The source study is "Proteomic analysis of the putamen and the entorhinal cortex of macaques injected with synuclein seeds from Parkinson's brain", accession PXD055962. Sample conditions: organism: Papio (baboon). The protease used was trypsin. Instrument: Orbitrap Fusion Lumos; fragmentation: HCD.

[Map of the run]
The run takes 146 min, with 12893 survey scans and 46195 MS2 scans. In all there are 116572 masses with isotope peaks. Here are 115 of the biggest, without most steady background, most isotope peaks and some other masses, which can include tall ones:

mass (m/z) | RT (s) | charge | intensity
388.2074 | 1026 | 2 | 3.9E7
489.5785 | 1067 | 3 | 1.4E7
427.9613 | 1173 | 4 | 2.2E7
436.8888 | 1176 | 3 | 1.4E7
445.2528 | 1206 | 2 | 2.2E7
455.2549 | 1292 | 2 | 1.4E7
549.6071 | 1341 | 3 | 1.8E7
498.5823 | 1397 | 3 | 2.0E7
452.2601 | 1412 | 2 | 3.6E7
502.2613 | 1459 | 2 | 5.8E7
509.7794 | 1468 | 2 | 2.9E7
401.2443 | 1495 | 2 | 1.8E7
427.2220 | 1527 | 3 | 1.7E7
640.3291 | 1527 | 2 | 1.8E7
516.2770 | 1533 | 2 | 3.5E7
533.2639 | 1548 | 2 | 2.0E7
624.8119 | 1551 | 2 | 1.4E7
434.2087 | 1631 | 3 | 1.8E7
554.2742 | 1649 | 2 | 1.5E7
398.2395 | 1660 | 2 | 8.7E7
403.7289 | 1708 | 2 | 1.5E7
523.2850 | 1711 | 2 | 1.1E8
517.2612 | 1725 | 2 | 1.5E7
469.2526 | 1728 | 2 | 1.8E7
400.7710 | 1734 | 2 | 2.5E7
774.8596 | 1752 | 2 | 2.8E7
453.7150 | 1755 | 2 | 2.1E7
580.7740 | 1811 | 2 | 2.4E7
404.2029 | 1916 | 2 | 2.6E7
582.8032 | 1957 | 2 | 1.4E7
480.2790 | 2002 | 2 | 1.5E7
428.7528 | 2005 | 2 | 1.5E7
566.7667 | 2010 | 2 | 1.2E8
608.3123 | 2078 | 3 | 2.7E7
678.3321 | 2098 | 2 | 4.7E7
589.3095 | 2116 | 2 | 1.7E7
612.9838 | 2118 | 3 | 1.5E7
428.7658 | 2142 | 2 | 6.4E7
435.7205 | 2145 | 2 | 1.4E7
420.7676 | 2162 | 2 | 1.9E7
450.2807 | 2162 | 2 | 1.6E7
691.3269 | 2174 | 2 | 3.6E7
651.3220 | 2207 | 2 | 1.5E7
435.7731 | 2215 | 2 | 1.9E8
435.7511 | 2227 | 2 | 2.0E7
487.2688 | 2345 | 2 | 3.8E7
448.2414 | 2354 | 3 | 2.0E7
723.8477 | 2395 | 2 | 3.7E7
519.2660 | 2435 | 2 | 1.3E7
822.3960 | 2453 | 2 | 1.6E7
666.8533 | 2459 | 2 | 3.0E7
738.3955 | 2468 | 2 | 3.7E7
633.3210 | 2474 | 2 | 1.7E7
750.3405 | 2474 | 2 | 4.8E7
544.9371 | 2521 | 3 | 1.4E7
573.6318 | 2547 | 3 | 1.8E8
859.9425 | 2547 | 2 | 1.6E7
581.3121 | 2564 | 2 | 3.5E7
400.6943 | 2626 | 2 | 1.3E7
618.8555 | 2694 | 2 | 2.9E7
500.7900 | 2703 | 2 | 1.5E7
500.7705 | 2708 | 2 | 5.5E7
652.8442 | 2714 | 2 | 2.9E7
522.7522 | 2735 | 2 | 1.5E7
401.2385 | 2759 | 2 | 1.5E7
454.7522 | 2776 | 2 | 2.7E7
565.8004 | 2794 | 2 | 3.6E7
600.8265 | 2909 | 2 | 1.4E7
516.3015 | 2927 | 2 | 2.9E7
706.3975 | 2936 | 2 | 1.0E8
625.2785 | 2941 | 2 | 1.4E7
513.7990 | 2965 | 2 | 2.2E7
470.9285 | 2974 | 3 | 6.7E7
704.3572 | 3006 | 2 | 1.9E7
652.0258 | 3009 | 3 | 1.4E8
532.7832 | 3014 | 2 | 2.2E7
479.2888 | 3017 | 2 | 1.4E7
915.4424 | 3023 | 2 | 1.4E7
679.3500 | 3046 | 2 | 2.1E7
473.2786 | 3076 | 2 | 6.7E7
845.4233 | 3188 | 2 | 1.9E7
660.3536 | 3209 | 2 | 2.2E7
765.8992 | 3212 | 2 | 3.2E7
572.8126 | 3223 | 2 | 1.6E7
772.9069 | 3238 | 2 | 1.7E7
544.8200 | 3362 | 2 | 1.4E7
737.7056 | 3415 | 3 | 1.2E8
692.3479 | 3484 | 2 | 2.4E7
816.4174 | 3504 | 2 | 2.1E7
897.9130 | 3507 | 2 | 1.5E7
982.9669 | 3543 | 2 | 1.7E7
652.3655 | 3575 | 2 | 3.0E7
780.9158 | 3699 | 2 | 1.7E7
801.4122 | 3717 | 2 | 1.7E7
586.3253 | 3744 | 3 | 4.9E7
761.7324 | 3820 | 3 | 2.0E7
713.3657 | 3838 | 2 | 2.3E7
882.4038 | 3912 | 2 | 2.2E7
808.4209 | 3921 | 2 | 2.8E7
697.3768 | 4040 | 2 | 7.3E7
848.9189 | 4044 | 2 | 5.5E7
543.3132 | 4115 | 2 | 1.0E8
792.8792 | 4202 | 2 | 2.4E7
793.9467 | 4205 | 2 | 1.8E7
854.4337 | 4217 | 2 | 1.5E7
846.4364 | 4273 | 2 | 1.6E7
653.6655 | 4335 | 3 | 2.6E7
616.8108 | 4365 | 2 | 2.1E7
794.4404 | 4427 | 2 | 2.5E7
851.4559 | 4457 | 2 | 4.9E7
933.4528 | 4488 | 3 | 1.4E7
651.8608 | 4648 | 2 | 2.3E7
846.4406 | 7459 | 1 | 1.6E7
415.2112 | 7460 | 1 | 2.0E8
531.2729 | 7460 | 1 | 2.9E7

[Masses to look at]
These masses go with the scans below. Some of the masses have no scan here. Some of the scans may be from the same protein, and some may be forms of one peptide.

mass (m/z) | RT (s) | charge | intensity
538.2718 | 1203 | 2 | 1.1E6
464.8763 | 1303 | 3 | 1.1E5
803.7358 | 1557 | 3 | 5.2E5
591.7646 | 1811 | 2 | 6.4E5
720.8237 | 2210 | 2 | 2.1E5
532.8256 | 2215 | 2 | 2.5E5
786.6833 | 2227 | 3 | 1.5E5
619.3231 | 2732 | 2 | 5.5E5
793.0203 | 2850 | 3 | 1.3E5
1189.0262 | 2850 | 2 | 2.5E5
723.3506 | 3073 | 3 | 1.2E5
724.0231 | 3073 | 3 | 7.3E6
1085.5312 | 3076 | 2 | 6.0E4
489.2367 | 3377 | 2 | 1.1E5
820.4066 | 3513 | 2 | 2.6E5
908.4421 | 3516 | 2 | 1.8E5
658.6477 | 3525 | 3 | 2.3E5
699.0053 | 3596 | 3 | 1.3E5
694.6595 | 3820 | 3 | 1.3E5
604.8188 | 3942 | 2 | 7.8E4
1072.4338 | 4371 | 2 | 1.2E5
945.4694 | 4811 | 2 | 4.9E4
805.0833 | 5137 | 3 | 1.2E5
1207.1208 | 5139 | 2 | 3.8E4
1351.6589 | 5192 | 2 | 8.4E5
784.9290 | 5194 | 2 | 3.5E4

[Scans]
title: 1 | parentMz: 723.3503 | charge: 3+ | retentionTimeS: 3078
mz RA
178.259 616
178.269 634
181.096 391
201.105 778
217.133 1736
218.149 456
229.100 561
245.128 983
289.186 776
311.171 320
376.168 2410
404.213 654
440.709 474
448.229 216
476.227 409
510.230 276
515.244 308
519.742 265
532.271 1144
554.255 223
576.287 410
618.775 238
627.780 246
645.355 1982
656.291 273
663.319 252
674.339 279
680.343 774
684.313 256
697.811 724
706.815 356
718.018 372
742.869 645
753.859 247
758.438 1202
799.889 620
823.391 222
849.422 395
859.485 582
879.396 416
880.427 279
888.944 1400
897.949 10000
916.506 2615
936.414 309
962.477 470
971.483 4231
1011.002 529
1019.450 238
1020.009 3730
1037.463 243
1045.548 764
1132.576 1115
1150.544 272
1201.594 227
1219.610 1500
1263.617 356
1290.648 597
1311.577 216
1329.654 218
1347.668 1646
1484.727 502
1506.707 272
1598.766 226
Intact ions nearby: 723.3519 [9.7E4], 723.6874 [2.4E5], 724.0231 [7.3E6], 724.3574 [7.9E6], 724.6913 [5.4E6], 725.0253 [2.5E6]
ID: unassigned

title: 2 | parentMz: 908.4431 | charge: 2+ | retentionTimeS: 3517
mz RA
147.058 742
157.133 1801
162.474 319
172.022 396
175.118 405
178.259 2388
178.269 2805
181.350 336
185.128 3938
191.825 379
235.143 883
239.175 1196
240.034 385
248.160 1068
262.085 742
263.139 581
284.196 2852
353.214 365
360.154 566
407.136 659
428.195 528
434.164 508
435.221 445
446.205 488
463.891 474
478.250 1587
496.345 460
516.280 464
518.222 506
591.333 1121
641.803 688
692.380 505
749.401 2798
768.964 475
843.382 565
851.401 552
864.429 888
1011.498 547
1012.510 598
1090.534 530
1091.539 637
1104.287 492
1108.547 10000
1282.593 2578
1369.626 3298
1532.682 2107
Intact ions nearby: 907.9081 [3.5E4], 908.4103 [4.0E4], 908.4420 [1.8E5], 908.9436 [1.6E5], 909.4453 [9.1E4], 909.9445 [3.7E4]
ID: IAVYSC(pam)PFDGTITETK (90%)
Peak labels: 248.160 = y2; 478.250 = y4; 591.333 = y5; 692.380 = y6; 749.401 = y7; 864.429 = y8; 1011.498 = y9; 1108.547 = y10; 1282.593 = y11; 641.803 = y11^2; 1369.626 = y12; 1532.682 = y13; 185.128 = b2; 284.196 = b3; 1090.534 = y10-18; 843.382 = y15-17^2; 516.280 = b5-18; 157.133 = a2; 235.143 = int(VY-28); 262.085 = int(SC(pam)); 263.139 = int(VY); 360.154 = int(PFD); 518.222 = int(PFDGT); 1012.510 = y9 isotope; 1091.539 = y10-18 isotope

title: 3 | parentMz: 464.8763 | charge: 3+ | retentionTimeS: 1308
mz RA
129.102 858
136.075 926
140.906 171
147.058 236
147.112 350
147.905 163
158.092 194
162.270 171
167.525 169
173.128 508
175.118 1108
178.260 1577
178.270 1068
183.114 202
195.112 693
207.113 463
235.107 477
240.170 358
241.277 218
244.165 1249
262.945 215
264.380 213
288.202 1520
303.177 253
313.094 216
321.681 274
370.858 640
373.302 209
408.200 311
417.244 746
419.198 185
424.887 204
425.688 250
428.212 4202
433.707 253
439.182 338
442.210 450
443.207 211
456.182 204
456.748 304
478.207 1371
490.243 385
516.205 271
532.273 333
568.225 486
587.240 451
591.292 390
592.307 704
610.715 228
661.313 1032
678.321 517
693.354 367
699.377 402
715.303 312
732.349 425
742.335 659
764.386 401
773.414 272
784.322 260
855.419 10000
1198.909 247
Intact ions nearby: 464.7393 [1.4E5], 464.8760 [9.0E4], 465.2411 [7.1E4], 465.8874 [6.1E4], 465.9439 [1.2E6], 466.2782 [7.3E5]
ID: DDREAQSIC(cam)E(me)R (40%)
Peak labels: 175.118 = y1; 478.207 = y3; 591.292 = y4; 678.321 = y5; 516.205 = b4; 587.240 = b5; 715.303 = b6; 158.092 = y1-17; 784.322 = b7-18

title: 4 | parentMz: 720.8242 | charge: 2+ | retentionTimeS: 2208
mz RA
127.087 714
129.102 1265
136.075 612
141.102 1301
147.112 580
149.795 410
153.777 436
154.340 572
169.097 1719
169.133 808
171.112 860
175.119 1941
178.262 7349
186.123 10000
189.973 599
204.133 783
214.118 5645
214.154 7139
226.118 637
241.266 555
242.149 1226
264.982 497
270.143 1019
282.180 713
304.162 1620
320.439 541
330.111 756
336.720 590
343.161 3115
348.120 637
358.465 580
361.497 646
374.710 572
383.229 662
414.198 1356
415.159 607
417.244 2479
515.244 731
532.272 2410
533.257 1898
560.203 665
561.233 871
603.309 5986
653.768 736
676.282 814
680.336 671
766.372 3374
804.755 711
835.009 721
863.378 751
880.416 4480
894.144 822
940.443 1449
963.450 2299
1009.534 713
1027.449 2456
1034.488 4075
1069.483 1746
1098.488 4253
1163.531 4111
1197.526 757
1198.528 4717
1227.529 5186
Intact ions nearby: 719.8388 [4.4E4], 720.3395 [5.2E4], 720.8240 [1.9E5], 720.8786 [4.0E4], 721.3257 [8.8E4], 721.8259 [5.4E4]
ID: NVEAM(ox)NYADIER (99%)
Peak labels: 175.119 = y1; 304.162 = y2; 417.244 = y3; 532.272 = y4; 603.309 = y5; 766.372 = y6; 880.416 = y7; 1027.449 = y8; 1098.488 = y9; 1227.529 = y10; 214.118 = b2; 343.161 = b3; 414.198 = b4; 561.233 = b5; 515.244 = y4-17; 963.450 = y8-64; 1034.488 = y9-64; 1163.531 = y10-64; 186.123 = a2; 330.111 = int(EAM(ox)-18); 348.120 = int(EAM(ox)); 136.075 = imm(Y)

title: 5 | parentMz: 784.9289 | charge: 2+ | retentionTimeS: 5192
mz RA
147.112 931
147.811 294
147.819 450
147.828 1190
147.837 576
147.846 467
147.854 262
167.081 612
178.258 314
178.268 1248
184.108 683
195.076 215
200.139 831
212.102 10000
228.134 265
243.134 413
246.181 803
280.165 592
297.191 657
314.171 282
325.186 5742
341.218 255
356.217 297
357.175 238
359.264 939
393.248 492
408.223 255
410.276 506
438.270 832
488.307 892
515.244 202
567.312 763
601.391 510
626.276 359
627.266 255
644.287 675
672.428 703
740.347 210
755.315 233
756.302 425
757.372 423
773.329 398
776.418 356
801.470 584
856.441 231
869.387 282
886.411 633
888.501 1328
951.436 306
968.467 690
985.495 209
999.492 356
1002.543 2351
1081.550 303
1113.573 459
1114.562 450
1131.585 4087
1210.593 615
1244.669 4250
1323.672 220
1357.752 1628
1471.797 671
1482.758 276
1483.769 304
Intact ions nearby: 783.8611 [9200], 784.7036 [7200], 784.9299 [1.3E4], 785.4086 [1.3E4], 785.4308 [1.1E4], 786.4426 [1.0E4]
ID: PNILENSEALELVK (99%)
Peak labels: 147.112 = y1; 246.181 = y2; 359.264 = y3; 488.307 = y4; 601.391 = y5; 672.428 = y6; 801.470 = y7; 888.501 = y8; 1002.543 = y9; 1131.585 = y10; 1244.669 = y11; 1357.752 = y12; 1471.797 = y13; 212.102 = b2; 325.186 = b3; 438.270 = b4; 567.312 = b5; 968.467 = b9; 1081.550 = b10; 1210.593 = b11; 1323.672 = b12; 1113.573 = y10-18; 1114.562 = y10-17; 195.076 = b2-17; 951.436 = b9-17; 184.108 = a2; 297.191 = a3; 410.276 = a4; 776.418 = parent-17^2; 200.139 = int(NI-28); 228.134 = int(NI); 243.134 = int(LE); 314.171 = int(EAL); 341.218 = int(NIL); 356.217 = int(ILE); 357.175 = int(LEN)

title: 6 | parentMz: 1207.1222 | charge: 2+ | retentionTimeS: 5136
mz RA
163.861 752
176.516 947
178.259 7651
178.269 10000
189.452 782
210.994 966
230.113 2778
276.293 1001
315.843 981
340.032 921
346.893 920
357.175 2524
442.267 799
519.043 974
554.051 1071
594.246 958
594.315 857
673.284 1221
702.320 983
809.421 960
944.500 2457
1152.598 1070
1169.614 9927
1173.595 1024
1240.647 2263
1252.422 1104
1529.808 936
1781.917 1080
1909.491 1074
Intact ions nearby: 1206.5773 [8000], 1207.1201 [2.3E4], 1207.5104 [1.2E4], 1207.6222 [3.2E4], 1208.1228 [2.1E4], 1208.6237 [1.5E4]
ID: VQEIWQEFLAPGAPSAINLDSK (60%)
Peak labels: 944.500 = y9; 1169.614 = y12; 1240.647 = y13; 357.175 = b3; 1173.595 = b9

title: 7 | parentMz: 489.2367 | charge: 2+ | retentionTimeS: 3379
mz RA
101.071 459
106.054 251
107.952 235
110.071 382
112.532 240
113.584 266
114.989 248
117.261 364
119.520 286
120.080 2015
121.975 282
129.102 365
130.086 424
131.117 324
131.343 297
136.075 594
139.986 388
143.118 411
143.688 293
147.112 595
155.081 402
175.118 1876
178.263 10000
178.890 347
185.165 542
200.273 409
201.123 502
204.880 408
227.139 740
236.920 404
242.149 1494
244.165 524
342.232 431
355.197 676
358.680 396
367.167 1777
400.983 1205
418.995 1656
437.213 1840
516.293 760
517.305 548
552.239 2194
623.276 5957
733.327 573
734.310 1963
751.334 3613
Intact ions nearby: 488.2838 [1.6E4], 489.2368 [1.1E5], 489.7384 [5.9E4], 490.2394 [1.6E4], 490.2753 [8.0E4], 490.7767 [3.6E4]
ID: (ac)-ALQADFDR (99%)
Peak labels: 175.118 = y1; 437.213 = y3; 552.239 = y4; 623.276 = y5; 751.334 = y6; 227.139 = b2; 355.197 = b3; 733.327 = y6-18; 734.310 = y6-17; 367.167 = y6-18^2; 242.149 = int(LQ); 101.071 = imm(Q); 120.080 = imm(F)

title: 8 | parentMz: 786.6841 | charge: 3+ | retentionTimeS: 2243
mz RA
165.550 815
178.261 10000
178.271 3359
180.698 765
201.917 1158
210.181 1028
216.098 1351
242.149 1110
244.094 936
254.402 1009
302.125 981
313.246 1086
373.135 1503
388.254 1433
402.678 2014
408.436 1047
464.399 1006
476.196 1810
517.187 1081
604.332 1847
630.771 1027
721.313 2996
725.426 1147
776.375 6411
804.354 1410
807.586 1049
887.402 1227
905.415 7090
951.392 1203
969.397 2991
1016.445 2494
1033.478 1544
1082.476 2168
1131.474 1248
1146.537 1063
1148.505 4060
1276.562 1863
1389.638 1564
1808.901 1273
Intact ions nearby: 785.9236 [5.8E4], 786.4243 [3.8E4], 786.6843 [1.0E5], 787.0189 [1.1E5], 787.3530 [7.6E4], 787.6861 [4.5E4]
ID: KDQEGYTM(ox)LQDQEGDTDAGLK (90%)
Peak labels: 388.254 = y4; 604.332 = y6; 776.375 = y8; 905.415 = y9; 1033.478 = y10; 1148.505 = y11; 1276.562 = y12; 1389.638 = y13; 721.313 = b6; 969.397 = b8; 1082.476 = b9; 887.402 = y9-18; 1016.445 = y10-17; 1131.474 = y11-17; 804.354 = b7-18; 402.678 = b7-18^2; 951.392 = b8-18; 476.196 = b8-18^2; 1146.537 = b10-64; 216.098 = int(DQ-28); 242.149 = int(LQ); 244.094 = int(DQ); 373.135 = int(DQE)

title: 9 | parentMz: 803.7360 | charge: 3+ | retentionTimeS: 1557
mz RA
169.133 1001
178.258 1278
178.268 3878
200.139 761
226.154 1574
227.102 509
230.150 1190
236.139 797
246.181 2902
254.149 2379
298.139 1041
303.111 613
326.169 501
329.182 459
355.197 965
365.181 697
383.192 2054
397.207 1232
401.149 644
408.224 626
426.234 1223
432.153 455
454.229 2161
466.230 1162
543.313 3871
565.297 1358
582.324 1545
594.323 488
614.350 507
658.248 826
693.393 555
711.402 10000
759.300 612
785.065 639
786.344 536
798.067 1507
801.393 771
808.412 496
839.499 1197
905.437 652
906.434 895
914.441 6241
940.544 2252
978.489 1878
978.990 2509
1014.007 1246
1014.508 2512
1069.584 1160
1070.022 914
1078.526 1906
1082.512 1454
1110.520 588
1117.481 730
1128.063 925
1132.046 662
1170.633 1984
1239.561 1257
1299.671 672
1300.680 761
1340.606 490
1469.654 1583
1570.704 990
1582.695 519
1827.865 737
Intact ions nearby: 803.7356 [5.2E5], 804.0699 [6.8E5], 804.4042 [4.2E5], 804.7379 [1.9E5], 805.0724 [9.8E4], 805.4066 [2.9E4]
ID: DDEILKVQTKEDGDVFMWLK (60%)
Peak labels: 1110.520 = y9; 1239.561 = y10; 1170.633 = b10; 1299.671 = b11; 1132.046 = b19^2; 798.067 = parent-17^3; 1300.680 = b11 isotope

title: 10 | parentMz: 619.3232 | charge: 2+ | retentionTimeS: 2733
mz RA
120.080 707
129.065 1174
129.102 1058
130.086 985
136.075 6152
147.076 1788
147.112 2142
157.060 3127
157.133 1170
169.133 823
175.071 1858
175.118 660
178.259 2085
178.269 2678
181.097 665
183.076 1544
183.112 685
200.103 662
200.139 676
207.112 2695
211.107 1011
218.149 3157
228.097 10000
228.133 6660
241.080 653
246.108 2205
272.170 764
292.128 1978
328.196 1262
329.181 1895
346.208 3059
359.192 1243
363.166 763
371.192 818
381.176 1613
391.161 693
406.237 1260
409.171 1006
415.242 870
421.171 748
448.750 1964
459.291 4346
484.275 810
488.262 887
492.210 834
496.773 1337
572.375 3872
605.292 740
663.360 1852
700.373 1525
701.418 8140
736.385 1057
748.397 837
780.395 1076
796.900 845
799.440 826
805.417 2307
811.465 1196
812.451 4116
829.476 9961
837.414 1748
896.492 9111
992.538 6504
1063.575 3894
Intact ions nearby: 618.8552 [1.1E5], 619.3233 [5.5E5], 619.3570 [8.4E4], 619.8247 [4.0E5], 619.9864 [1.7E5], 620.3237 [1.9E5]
ID: SSAYQELLQAK (99%)
Peak labels: 147.112 = y1; 218.149 = y2; 346.208 = y3; 459.291 = y4; 572.375 = y5; 701.418 = y6; 829.476 = y7; 415.242 = y7^2; 992.538 = y8; 496.773 = y8^2; 1063.575 = y9; 175.071 = b2; 246.108 = b3; 409.171 = b4; 129.102 = y1-18; 130.086 = y1-17; 200.139 = y2-18; 328.196 = y3-18; 329.181 = y3-17; 811.465 = y7-18; 812.451 = y7-17; 406.237 = y7-18^2; 488.262 = y8-17^2; 157.060 = b2-18; 228.097 = b3-18; 391.161 = b4-18; 147.076 = a2; 381.176 = a4; 200.103 = int(QA); 292.128 = int(YQ); 363.166 = int(AYQ); 371.192 = int(QEL); 421.171 = int(YQE); 484.275 = int(QELL); 492.210 = int(AYQE); 136.075 = imm(Y)

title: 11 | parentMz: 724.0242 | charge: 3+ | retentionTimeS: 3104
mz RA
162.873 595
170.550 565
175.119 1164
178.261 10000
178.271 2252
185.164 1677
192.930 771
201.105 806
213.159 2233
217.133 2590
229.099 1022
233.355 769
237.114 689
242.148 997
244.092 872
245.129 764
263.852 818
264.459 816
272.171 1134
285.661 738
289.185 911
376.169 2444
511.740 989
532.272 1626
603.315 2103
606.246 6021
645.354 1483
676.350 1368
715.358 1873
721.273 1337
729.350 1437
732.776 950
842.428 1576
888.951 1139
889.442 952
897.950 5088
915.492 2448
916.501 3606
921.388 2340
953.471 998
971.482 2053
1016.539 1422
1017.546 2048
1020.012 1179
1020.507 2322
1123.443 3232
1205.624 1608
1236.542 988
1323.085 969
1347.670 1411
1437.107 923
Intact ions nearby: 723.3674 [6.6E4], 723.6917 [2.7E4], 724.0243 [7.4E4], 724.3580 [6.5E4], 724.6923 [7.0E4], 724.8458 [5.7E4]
ID: MPFPVNHGASSEGTLLQDAAK (90%)
Peak labels: 289.185 = y3; 532.272 = y5; 645.354 = y6; 916.501 = y9; 1347.670 = y14; 897.950 = y18^2; 971.482 = y19^2; 1020.012 = y20^2; 229.099 = b2; 376.169 = b3; 888.951 = y18-18^2; 889.442 = y18-17^2; 1236.542 = b12-18; 201.105 = a2; 1020.507 = y20^2 isotope

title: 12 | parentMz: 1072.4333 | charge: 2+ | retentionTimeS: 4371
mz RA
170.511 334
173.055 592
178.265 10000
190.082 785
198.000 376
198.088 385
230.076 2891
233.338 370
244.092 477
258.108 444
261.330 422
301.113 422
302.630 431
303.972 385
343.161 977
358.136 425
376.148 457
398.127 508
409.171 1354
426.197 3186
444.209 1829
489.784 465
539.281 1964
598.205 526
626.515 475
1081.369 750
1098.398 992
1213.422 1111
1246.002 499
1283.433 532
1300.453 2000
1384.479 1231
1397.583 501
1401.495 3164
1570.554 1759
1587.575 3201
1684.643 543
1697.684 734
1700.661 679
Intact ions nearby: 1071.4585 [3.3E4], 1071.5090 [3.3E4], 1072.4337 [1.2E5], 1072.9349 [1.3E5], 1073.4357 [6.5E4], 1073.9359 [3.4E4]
ID: DNLTLWTSDQQDEEAGEGN and a sodium ion in place of a proton (+21.982 Da), position not fixed by the fragments (90%)
Peak labels: 190.082 = y2; 376.148 = y4; 598.205 = y6; 1098.398 = y10; 1213.422 = y11; 1300.453 = y12; 1401.495 = y13; 1587.575 = y14; 1700.661 = y15; 230.076 = b2; 343.161 = b3; 444.209 = b4; 1697.684 = b14; 173.055 = y2-17; 301.113 = y3-18; 358.136 = y4-18; 1081.369 = y10-17; 1283.433 = y12-17; 1384.479 = y13-17; 1570.554 = y14-17; 426.197 = b4-18; 539.281 = b5-18; 244.092 = int(DQ); 258.108 = int(AGE)

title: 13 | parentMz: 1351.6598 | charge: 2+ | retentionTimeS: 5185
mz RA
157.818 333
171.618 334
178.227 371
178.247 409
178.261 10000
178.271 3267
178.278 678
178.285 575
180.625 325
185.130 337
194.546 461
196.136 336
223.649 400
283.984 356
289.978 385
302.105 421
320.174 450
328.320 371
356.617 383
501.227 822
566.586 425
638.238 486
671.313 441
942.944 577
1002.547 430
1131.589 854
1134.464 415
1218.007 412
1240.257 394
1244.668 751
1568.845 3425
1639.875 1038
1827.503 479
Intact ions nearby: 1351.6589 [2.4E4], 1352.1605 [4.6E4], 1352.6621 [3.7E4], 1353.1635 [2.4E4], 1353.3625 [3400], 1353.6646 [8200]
Relative to scan 5, this peptide measures about 1133.46 Da heavier. The two peak together, so the shorter may have broken off the longer in the ion source. Shared peaks include that scan's y9, y10 and y11.
ID: DATNVGDEGGFAPNILENSEALELVK (60%)
Peak labels: 1002.547 = y9; 1131.589 = y10; 1244.668 = y11; 1568.845 = y14; 1639.875 = y15; 501.227 = b5; 1134.464 = b12

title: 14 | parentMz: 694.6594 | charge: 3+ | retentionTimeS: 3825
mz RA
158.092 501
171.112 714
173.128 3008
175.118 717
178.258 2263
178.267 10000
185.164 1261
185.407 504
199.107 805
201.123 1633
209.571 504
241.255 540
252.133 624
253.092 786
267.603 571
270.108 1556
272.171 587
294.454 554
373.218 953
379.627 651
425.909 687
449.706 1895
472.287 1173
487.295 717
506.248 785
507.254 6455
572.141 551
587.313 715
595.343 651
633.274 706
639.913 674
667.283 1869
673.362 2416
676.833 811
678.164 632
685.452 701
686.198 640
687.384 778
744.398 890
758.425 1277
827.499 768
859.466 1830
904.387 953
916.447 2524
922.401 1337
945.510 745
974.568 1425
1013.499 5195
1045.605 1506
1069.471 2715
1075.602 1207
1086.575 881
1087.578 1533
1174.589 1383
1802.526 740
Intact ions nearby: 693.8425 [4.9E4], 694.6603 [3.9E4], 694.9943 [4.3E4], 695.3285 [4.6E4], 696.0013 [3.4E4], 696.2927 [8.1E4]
ID: DWLHDPSAFPGDAGEQAIR (90%)
Peak labels: 175.118 = y1; 487.295 = y4; 673.362 = y6; 744.398 = y7; 916.447 = y9; 1013.499 = y10; 507.254 = y10^2; 667.283 = b5; 922.401 = b8; 1069.471 = b9; 158.092 = y1-17; 904.387 = b8-18; 270.108 = int(PGD)
Likely co-fragmented peptide: SLVDLTAVDVPTR, 2+, precursor 693.38. Ions: 201.123 = b2; 373.218 = y3; 472.287 = y4; 587.313 = y5; 1086.575 = y10

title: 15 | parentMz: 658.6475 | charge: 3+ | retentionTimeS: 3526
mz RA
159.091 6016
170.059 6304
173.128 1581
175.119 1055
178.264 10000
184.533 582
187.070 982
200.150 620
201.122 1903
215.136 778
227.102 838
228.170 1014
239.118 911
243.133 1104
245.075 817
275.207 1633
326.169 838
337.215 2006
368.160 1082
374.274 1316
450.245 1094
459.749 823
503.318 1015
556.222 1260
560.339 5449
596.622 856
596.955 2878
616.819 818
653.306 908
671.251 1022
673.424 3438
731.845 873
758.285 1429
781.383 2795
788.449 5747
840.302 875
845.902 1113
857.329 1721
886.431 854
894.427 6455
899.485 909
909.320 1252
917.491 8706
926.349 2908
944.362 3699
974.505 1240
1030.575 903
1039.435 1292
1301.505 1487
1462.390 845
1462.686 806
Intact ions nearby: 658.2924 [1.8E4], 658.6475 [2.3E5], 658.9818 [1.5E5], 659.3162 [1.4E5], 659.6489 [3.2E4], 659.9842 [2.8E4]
ID: WPEVDDDSIEDLGEVKK (99%)
Peak labels: 275.207 = y2; 374.274 = y3; 503.318 = y4; 560.339 = y5; 673.424 = y6; 337.215 = y6^2; 788.449 = y7; 917.491 = y8; 1030.575 = y9; 616.819 = y11^2; 1462.686 = y13; 731.845 = y13^2; 781.383 = y14^2; 845.902 = y15^2; 894.427 = y16^2; 596.622 = y16^3; 857.329 = b7; 944.362 = b8; 1301.505 = b11; 899.485 = y8-18; 450.245 = y8-18^2; 926.349 = b8-18; 1039.435 = b9-18; 173.128 = int(SI-28); 187.070 = int(GE); 201.122 = int(SI); 215.136 = int(IE-28); 227.102 = int(PE); 228.170 = int(VK); 243.133 = int(IE); 245.075 = int(ED); 326.169 = int(PEV); 556.222 = int(PEVDD); 671.251 = int(PEVDDD); 159.091 = imm(W)

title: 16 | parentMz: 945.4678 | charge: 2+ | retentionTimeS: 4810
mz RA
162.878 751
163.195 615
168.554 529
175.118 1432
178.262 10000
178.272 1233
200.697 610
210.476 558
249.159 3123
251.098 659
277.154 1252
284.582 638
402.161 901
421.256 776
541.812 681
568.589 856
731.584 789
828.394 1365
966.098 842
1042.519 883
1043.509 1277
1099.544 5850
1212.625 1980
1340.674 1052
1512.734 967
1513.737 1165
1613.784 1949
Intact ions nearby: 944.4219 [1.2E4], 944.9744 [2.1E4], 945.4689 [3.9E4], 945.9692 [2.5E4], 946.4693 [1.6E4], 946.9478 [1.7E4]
ID: YITGDQLGTLYQ(deam)DFVR (95%)
Peak labels: 175.118 = y1; 421.256 = y3; 828.394 = y6; 1042.519 = y8; 1099.544 = y9; 1212.625 = y10; 1340.674 = y11; 1512.734 = y13; 1613.784 = y14; 277.154 = b2; 249.159 = a2; 402.161 = int(TGDQ); 1513.737 = y13 isotope

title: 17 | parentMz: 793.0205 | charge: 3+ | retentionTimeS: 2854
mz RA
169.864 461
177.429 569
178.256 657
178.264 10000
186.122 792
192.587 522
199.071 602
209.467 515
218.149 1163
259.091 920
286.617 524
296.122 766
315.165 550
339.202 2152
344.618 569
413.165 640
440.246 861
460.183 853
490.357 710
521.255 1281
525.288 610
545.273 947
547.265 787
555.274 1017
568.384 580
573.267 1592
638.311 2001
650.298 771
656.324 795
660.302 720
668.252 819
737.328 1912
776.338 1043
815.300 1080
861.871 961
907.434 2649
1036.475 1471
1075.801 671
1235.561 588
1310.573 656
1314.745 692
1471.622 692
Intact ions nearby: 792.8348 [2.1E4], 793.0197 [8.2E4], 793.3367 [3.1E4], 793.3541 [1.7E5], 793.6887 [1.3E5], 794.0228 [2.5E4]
ID: ESPLQTPAEDGSEELGSETSDAK (90%)
Peak labels: 218.149 = y2; 521.255 = y5; 650.298 = y6; 737.328 = y7; 907.434 = y9; 1036.475 = y10; 555.274 = b5; 656.324 = b6; 315.165 = y3-18; 776.338 = y8-18; 199.071 = b2-18; 296.122 = b3-18; 638.311 = b6-18; 339.202 = int(PLQ); 413.165 = int(PAED); 440.246 = int(PLQT)

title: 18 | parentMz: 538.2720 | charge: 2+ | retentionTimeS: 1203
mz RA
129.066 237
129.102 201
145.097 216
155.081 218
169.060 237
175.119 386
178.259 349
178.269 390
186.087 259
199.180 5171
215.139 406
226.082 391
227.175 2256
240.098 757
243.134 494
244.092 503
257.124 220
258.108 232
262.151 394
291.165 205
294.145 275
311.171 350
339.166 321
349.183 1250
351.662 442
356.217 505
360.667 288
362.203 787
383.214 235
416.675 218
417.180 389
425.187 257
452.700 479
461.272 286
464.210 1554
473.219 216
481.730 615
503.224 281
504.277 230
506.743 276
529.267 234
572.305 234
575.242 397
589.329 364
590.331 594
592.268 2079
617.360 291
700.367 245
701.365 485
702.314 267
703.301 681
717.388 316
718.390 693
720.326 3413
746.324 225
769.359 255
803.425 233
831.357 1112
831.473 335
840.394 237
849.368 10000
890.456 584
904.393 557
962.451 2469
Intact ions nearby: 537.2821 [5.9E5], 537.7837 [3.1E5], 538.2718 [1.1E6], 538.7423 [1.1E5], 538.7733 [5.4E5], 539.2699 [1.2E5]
ID: GQSGELAAASGK (90%)
Peak labels: 291.165 = y3; 362.203 = y4; 504.277 = y6; 617.360 = y7; 803.425 = y9; 890.456 = y10; 186.087 = b2; 129.102 = y1-18; 169.060 = b2-17; 529.267 = parent-18^2

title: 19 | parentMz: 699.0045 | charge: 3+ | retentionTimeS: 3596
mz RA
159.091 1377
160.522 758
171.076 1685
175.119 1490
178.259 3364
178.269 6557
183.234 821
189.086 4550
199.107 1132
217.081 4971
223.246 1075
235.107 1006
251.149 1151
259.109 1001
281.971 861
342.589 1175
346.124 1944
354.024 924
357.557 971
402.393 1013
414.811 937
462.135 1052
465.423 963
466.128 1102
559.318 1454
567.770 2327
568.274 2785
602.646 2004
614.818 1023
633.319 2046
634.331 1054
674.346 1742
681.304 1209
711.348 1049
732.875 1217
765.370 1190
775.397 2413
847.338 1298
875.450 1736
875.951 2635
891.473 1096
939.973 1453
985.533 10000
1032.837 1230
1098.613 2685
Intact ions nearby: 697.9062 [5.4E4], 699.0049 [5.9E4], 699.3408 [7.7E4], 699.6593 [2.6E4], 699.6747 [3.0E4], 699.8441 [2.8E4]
ID: SEEWVDNHLPLTDAELAR (99%)
Peak labels: 175.119 = y1; 559.318 = y5; 674.346 = y6; 775.397 = y7; 985.533 = y9; 1098.613 = y10; 732.875 = y13^2; 875.450 = y15^2; 939.973 = y16^2; 217.081 = b2; 346.124 = b3; 189.086 = a2; 251.149 = int(HL); 159.091 = imm(W); 875.951 = y15^2 isotope

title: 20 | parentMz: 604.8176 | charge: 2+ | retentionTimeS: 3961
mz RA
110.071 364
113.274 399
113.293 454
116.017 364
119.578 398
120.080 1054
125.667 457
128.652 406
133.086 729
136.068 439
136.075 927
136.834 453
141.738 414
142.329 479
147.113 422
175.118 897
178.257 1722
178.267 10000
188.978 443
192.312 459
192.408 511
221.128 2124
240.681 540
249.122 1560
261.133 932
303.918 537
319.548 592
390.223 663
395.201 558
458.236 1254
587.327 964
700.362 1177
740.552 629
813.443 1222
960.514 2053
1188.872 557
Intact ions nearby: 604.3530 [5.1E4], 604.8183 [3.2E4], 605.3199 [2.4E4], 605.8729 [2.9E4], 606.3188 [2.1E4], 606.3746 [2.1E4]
ID: TFFLEIGEPR (99%)
Peak labels: 175.118 = y1; 458.236 = y4; 700.362 = y6; 813.443 = y7; 960.514 = y8; 249.122 = b2; 221.128 = a2; 120.080 = imm(F)

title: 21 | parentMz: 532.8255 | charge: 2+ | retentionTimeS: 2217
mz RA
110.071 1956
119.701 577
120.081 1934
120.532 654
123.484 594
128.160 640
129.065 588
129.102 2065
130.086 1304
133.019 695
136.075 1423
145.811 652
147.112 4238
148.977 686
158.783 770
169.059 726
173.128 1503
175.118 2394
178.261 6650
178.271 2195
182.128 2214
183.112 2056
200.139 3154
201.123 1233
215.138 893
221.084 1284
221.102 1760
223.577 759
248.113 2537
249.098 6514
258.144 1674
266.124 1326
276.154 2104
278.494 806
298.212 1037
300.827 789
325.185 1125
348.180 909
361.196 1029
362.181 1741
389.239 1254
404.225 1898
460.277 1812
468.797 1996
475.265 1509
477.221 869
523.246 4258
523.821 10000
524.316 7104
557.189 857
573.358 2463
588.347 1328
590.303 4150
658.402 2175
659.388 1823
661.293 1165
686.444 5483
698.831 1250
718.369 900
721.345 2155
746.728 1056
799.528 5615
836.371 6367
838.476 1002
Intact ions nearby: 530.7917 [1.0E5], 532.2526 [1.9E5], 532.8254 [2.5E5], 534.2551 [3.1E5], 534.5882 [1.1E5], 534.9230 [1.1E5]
ID: QHILLALEK (75%)
Peak labels: 147.112 = y1; 276.154 = y2; 389.239 = y3; 460.277 = y4; 573.358 = y5; 686.444 = y6; 799.528 = y7; 468.797 = y8^2; 266.124 = b2; 129.102 = y1-18; 130.086 = y1-17; 258.144 = y2-18; 248.113 = b2-18; 249.098 = b2-17; 361.196 = b3-18; 362.181 = b3-17; 475.265 = b4-17; 588.347 = b5-17; 658.402 = b6-18; 659.388 = b6-17; 523.821 = parent-18^2; 524.316 = parent-17^2; 298.212 = int(LLA); 110.071 = imm(H)

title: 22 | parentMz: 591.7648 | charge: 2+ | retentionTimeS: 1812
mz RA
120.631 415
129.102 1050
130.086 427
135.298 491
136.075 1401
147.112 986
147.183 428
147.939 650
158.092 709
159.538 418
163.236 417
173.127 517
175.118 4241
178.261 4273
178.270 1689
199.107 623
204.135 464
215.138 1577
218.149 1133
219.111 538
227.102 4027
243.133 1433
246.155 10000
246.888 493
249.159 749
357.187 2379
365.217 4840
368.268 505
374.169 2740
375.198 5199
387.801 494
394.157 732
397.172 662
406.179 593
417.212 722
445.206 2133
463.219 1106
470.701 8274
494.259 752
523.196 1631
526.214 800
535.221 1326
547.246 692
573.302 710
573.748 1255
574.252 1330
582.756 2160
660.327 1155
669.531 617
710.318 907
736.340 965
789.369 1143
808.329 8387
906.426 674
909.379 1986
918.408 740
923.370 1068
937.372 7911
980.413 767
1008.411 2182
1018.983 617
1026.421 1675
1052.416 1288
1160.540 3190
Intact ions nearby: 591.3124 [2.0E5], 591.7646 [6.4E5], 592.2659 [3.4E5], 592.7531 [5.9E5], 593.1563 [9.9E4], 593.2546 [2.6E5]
ID: IEEELGDEAR + a sodium ion in place of a proton (+21.982 Da) (site open) (90%)
Peak labels: 175.118 = y1; 246.155 = y2; 375.198 = y3; 547.246 = y5; 660.327 = y6; 789.369 = y7; 918.408 = y8; 535.221 = y9^2; 394.157 = b3; 523.196 = b4; 808.329 = b7; 937.372 = b8; 1008.411 = b9; 158.092 = y1-17; 357.187 = y3-18; 1052.416 = y9-17; 526.214 = y9-18^2; 909.379 = a8; 980.413 = a9; 582.756 = parent-18^2; 215.138 = int(EL-28); 243.133 = int(EL)

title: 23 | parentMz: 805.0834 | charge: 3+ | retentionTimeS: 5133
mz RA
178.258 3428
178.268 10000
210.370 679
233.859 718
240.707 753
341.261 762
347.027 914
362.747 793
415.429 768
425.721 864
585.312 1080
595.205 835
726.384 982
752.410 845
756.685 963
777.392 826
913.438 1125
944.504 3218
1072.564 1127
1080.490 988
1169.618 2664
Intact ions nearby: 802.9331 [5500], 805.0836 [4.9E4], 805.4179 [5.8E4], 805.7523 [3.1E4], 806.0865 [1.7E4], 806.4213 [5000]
ID: VQEIWQEFLAPGAPSAINLDSK (60%)
Peak labels: 944.504 = y9; 1072.564 = y11; 1169.618 = y12; 585.312 = y12^2; 913.438 = b7

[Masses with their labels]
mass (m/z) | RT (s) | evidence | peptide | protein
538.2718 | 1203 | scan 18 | GQSGELAAASGK | Talin 2 (A0A096NM98)
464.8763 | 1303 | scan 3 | DDREAQSIC(cam)E(me)R (only a guess) | AP2B1, if the peptide is right
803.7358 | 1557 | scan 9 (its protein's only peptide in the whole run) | DDEILKVQTKEDGDVFMWLK (uncertain) | SEL1L3, if the peptide is right (rests on one peptide)
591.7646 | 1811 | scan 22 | IEEELGDEAR plus a sodium ion in place of a proton (+21.982 Da), site not determined | ENO2
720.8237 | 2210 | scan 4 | NVEAM(ox)NYADIER | DLST
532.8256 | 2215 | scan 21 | QHILLALEK (uncertain) | -
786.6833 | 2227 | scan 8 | KDQEGYTM(ox)LQDQEGDTDAGLK | MAPT
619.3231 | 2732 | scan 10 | SSAYQELLQAK | RGS7
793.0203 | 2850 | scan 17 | ESPLQTPAEDGSEELGSETSDAK | MAPT
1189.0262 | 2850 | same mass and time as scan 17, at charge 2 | ESPLQTPAEDGSEELGSETSDAK | MAPT
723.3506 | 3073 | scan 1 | unknown | -
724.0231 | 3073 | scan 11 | MPFPVNHGASSEGTLLQDAAK | UCHL1
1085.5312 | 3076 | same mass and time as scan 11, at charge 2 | MPFPVNHGASSEGTLLQDAAK | UCHL1
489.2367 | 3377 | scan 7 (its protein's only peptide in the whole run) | (ac)-ALQADFDR | ACBD7 (rests on one peptide)
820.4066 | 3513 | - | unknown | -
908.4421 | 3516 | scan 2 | IAVYSC(pam)PFDGTITETK | CCT8
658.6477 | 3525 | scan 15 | WPEVDDDSIEDLGEVKK | DENR
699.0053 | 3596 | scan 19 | SEEWVDNHLPLTDAELAR | PLIN3
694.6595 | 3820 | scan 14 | DWLHDPSAFPGDAGEQAIR | VCL
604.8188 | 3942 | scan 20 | TFFLEIGEPR | SLC8A1
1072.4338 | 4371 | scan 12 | DNLTLWTSDQQDEEAGEGN with a sodium ion in place of a proton (+21.982 Da) (unlocalised) | YWHAH
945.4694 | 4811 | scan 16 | YITGDQLGTLYQ(deam)DFVR | ENO2
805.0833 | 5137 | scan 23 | VQEIWQEFLAPGAPSAINLDSK (uncertain) | RGS7, if the peptide is right
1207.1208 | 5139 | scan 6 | VQEIWQEFLAPGAPSAINLDSK (uncertain) | RGS7, if the peptide is right
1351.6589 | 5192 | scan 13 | DATNVGDEGGFAPNILENSEALELVK (uncertain) | ENO2, if the peptide is right
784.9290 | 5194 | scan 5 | PNILENSEALELVK | ENO2

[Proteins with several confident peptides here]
- Scans 5, 16 and 22: 3 peptides of phosphopyruvate hydratase (ENO2, A0A096MTX5, Papio anubis). These scans cover residues 215-228, 270-285 and 413-422 of its 434 residues. Scan 13 may belong here too.
- Scans 8 and 17: 2 peptides of Microtubule-associated protein (MAPT, A0A2I3LT85, Papio anubis). These scans cover residues 24-67 of its 441 residues.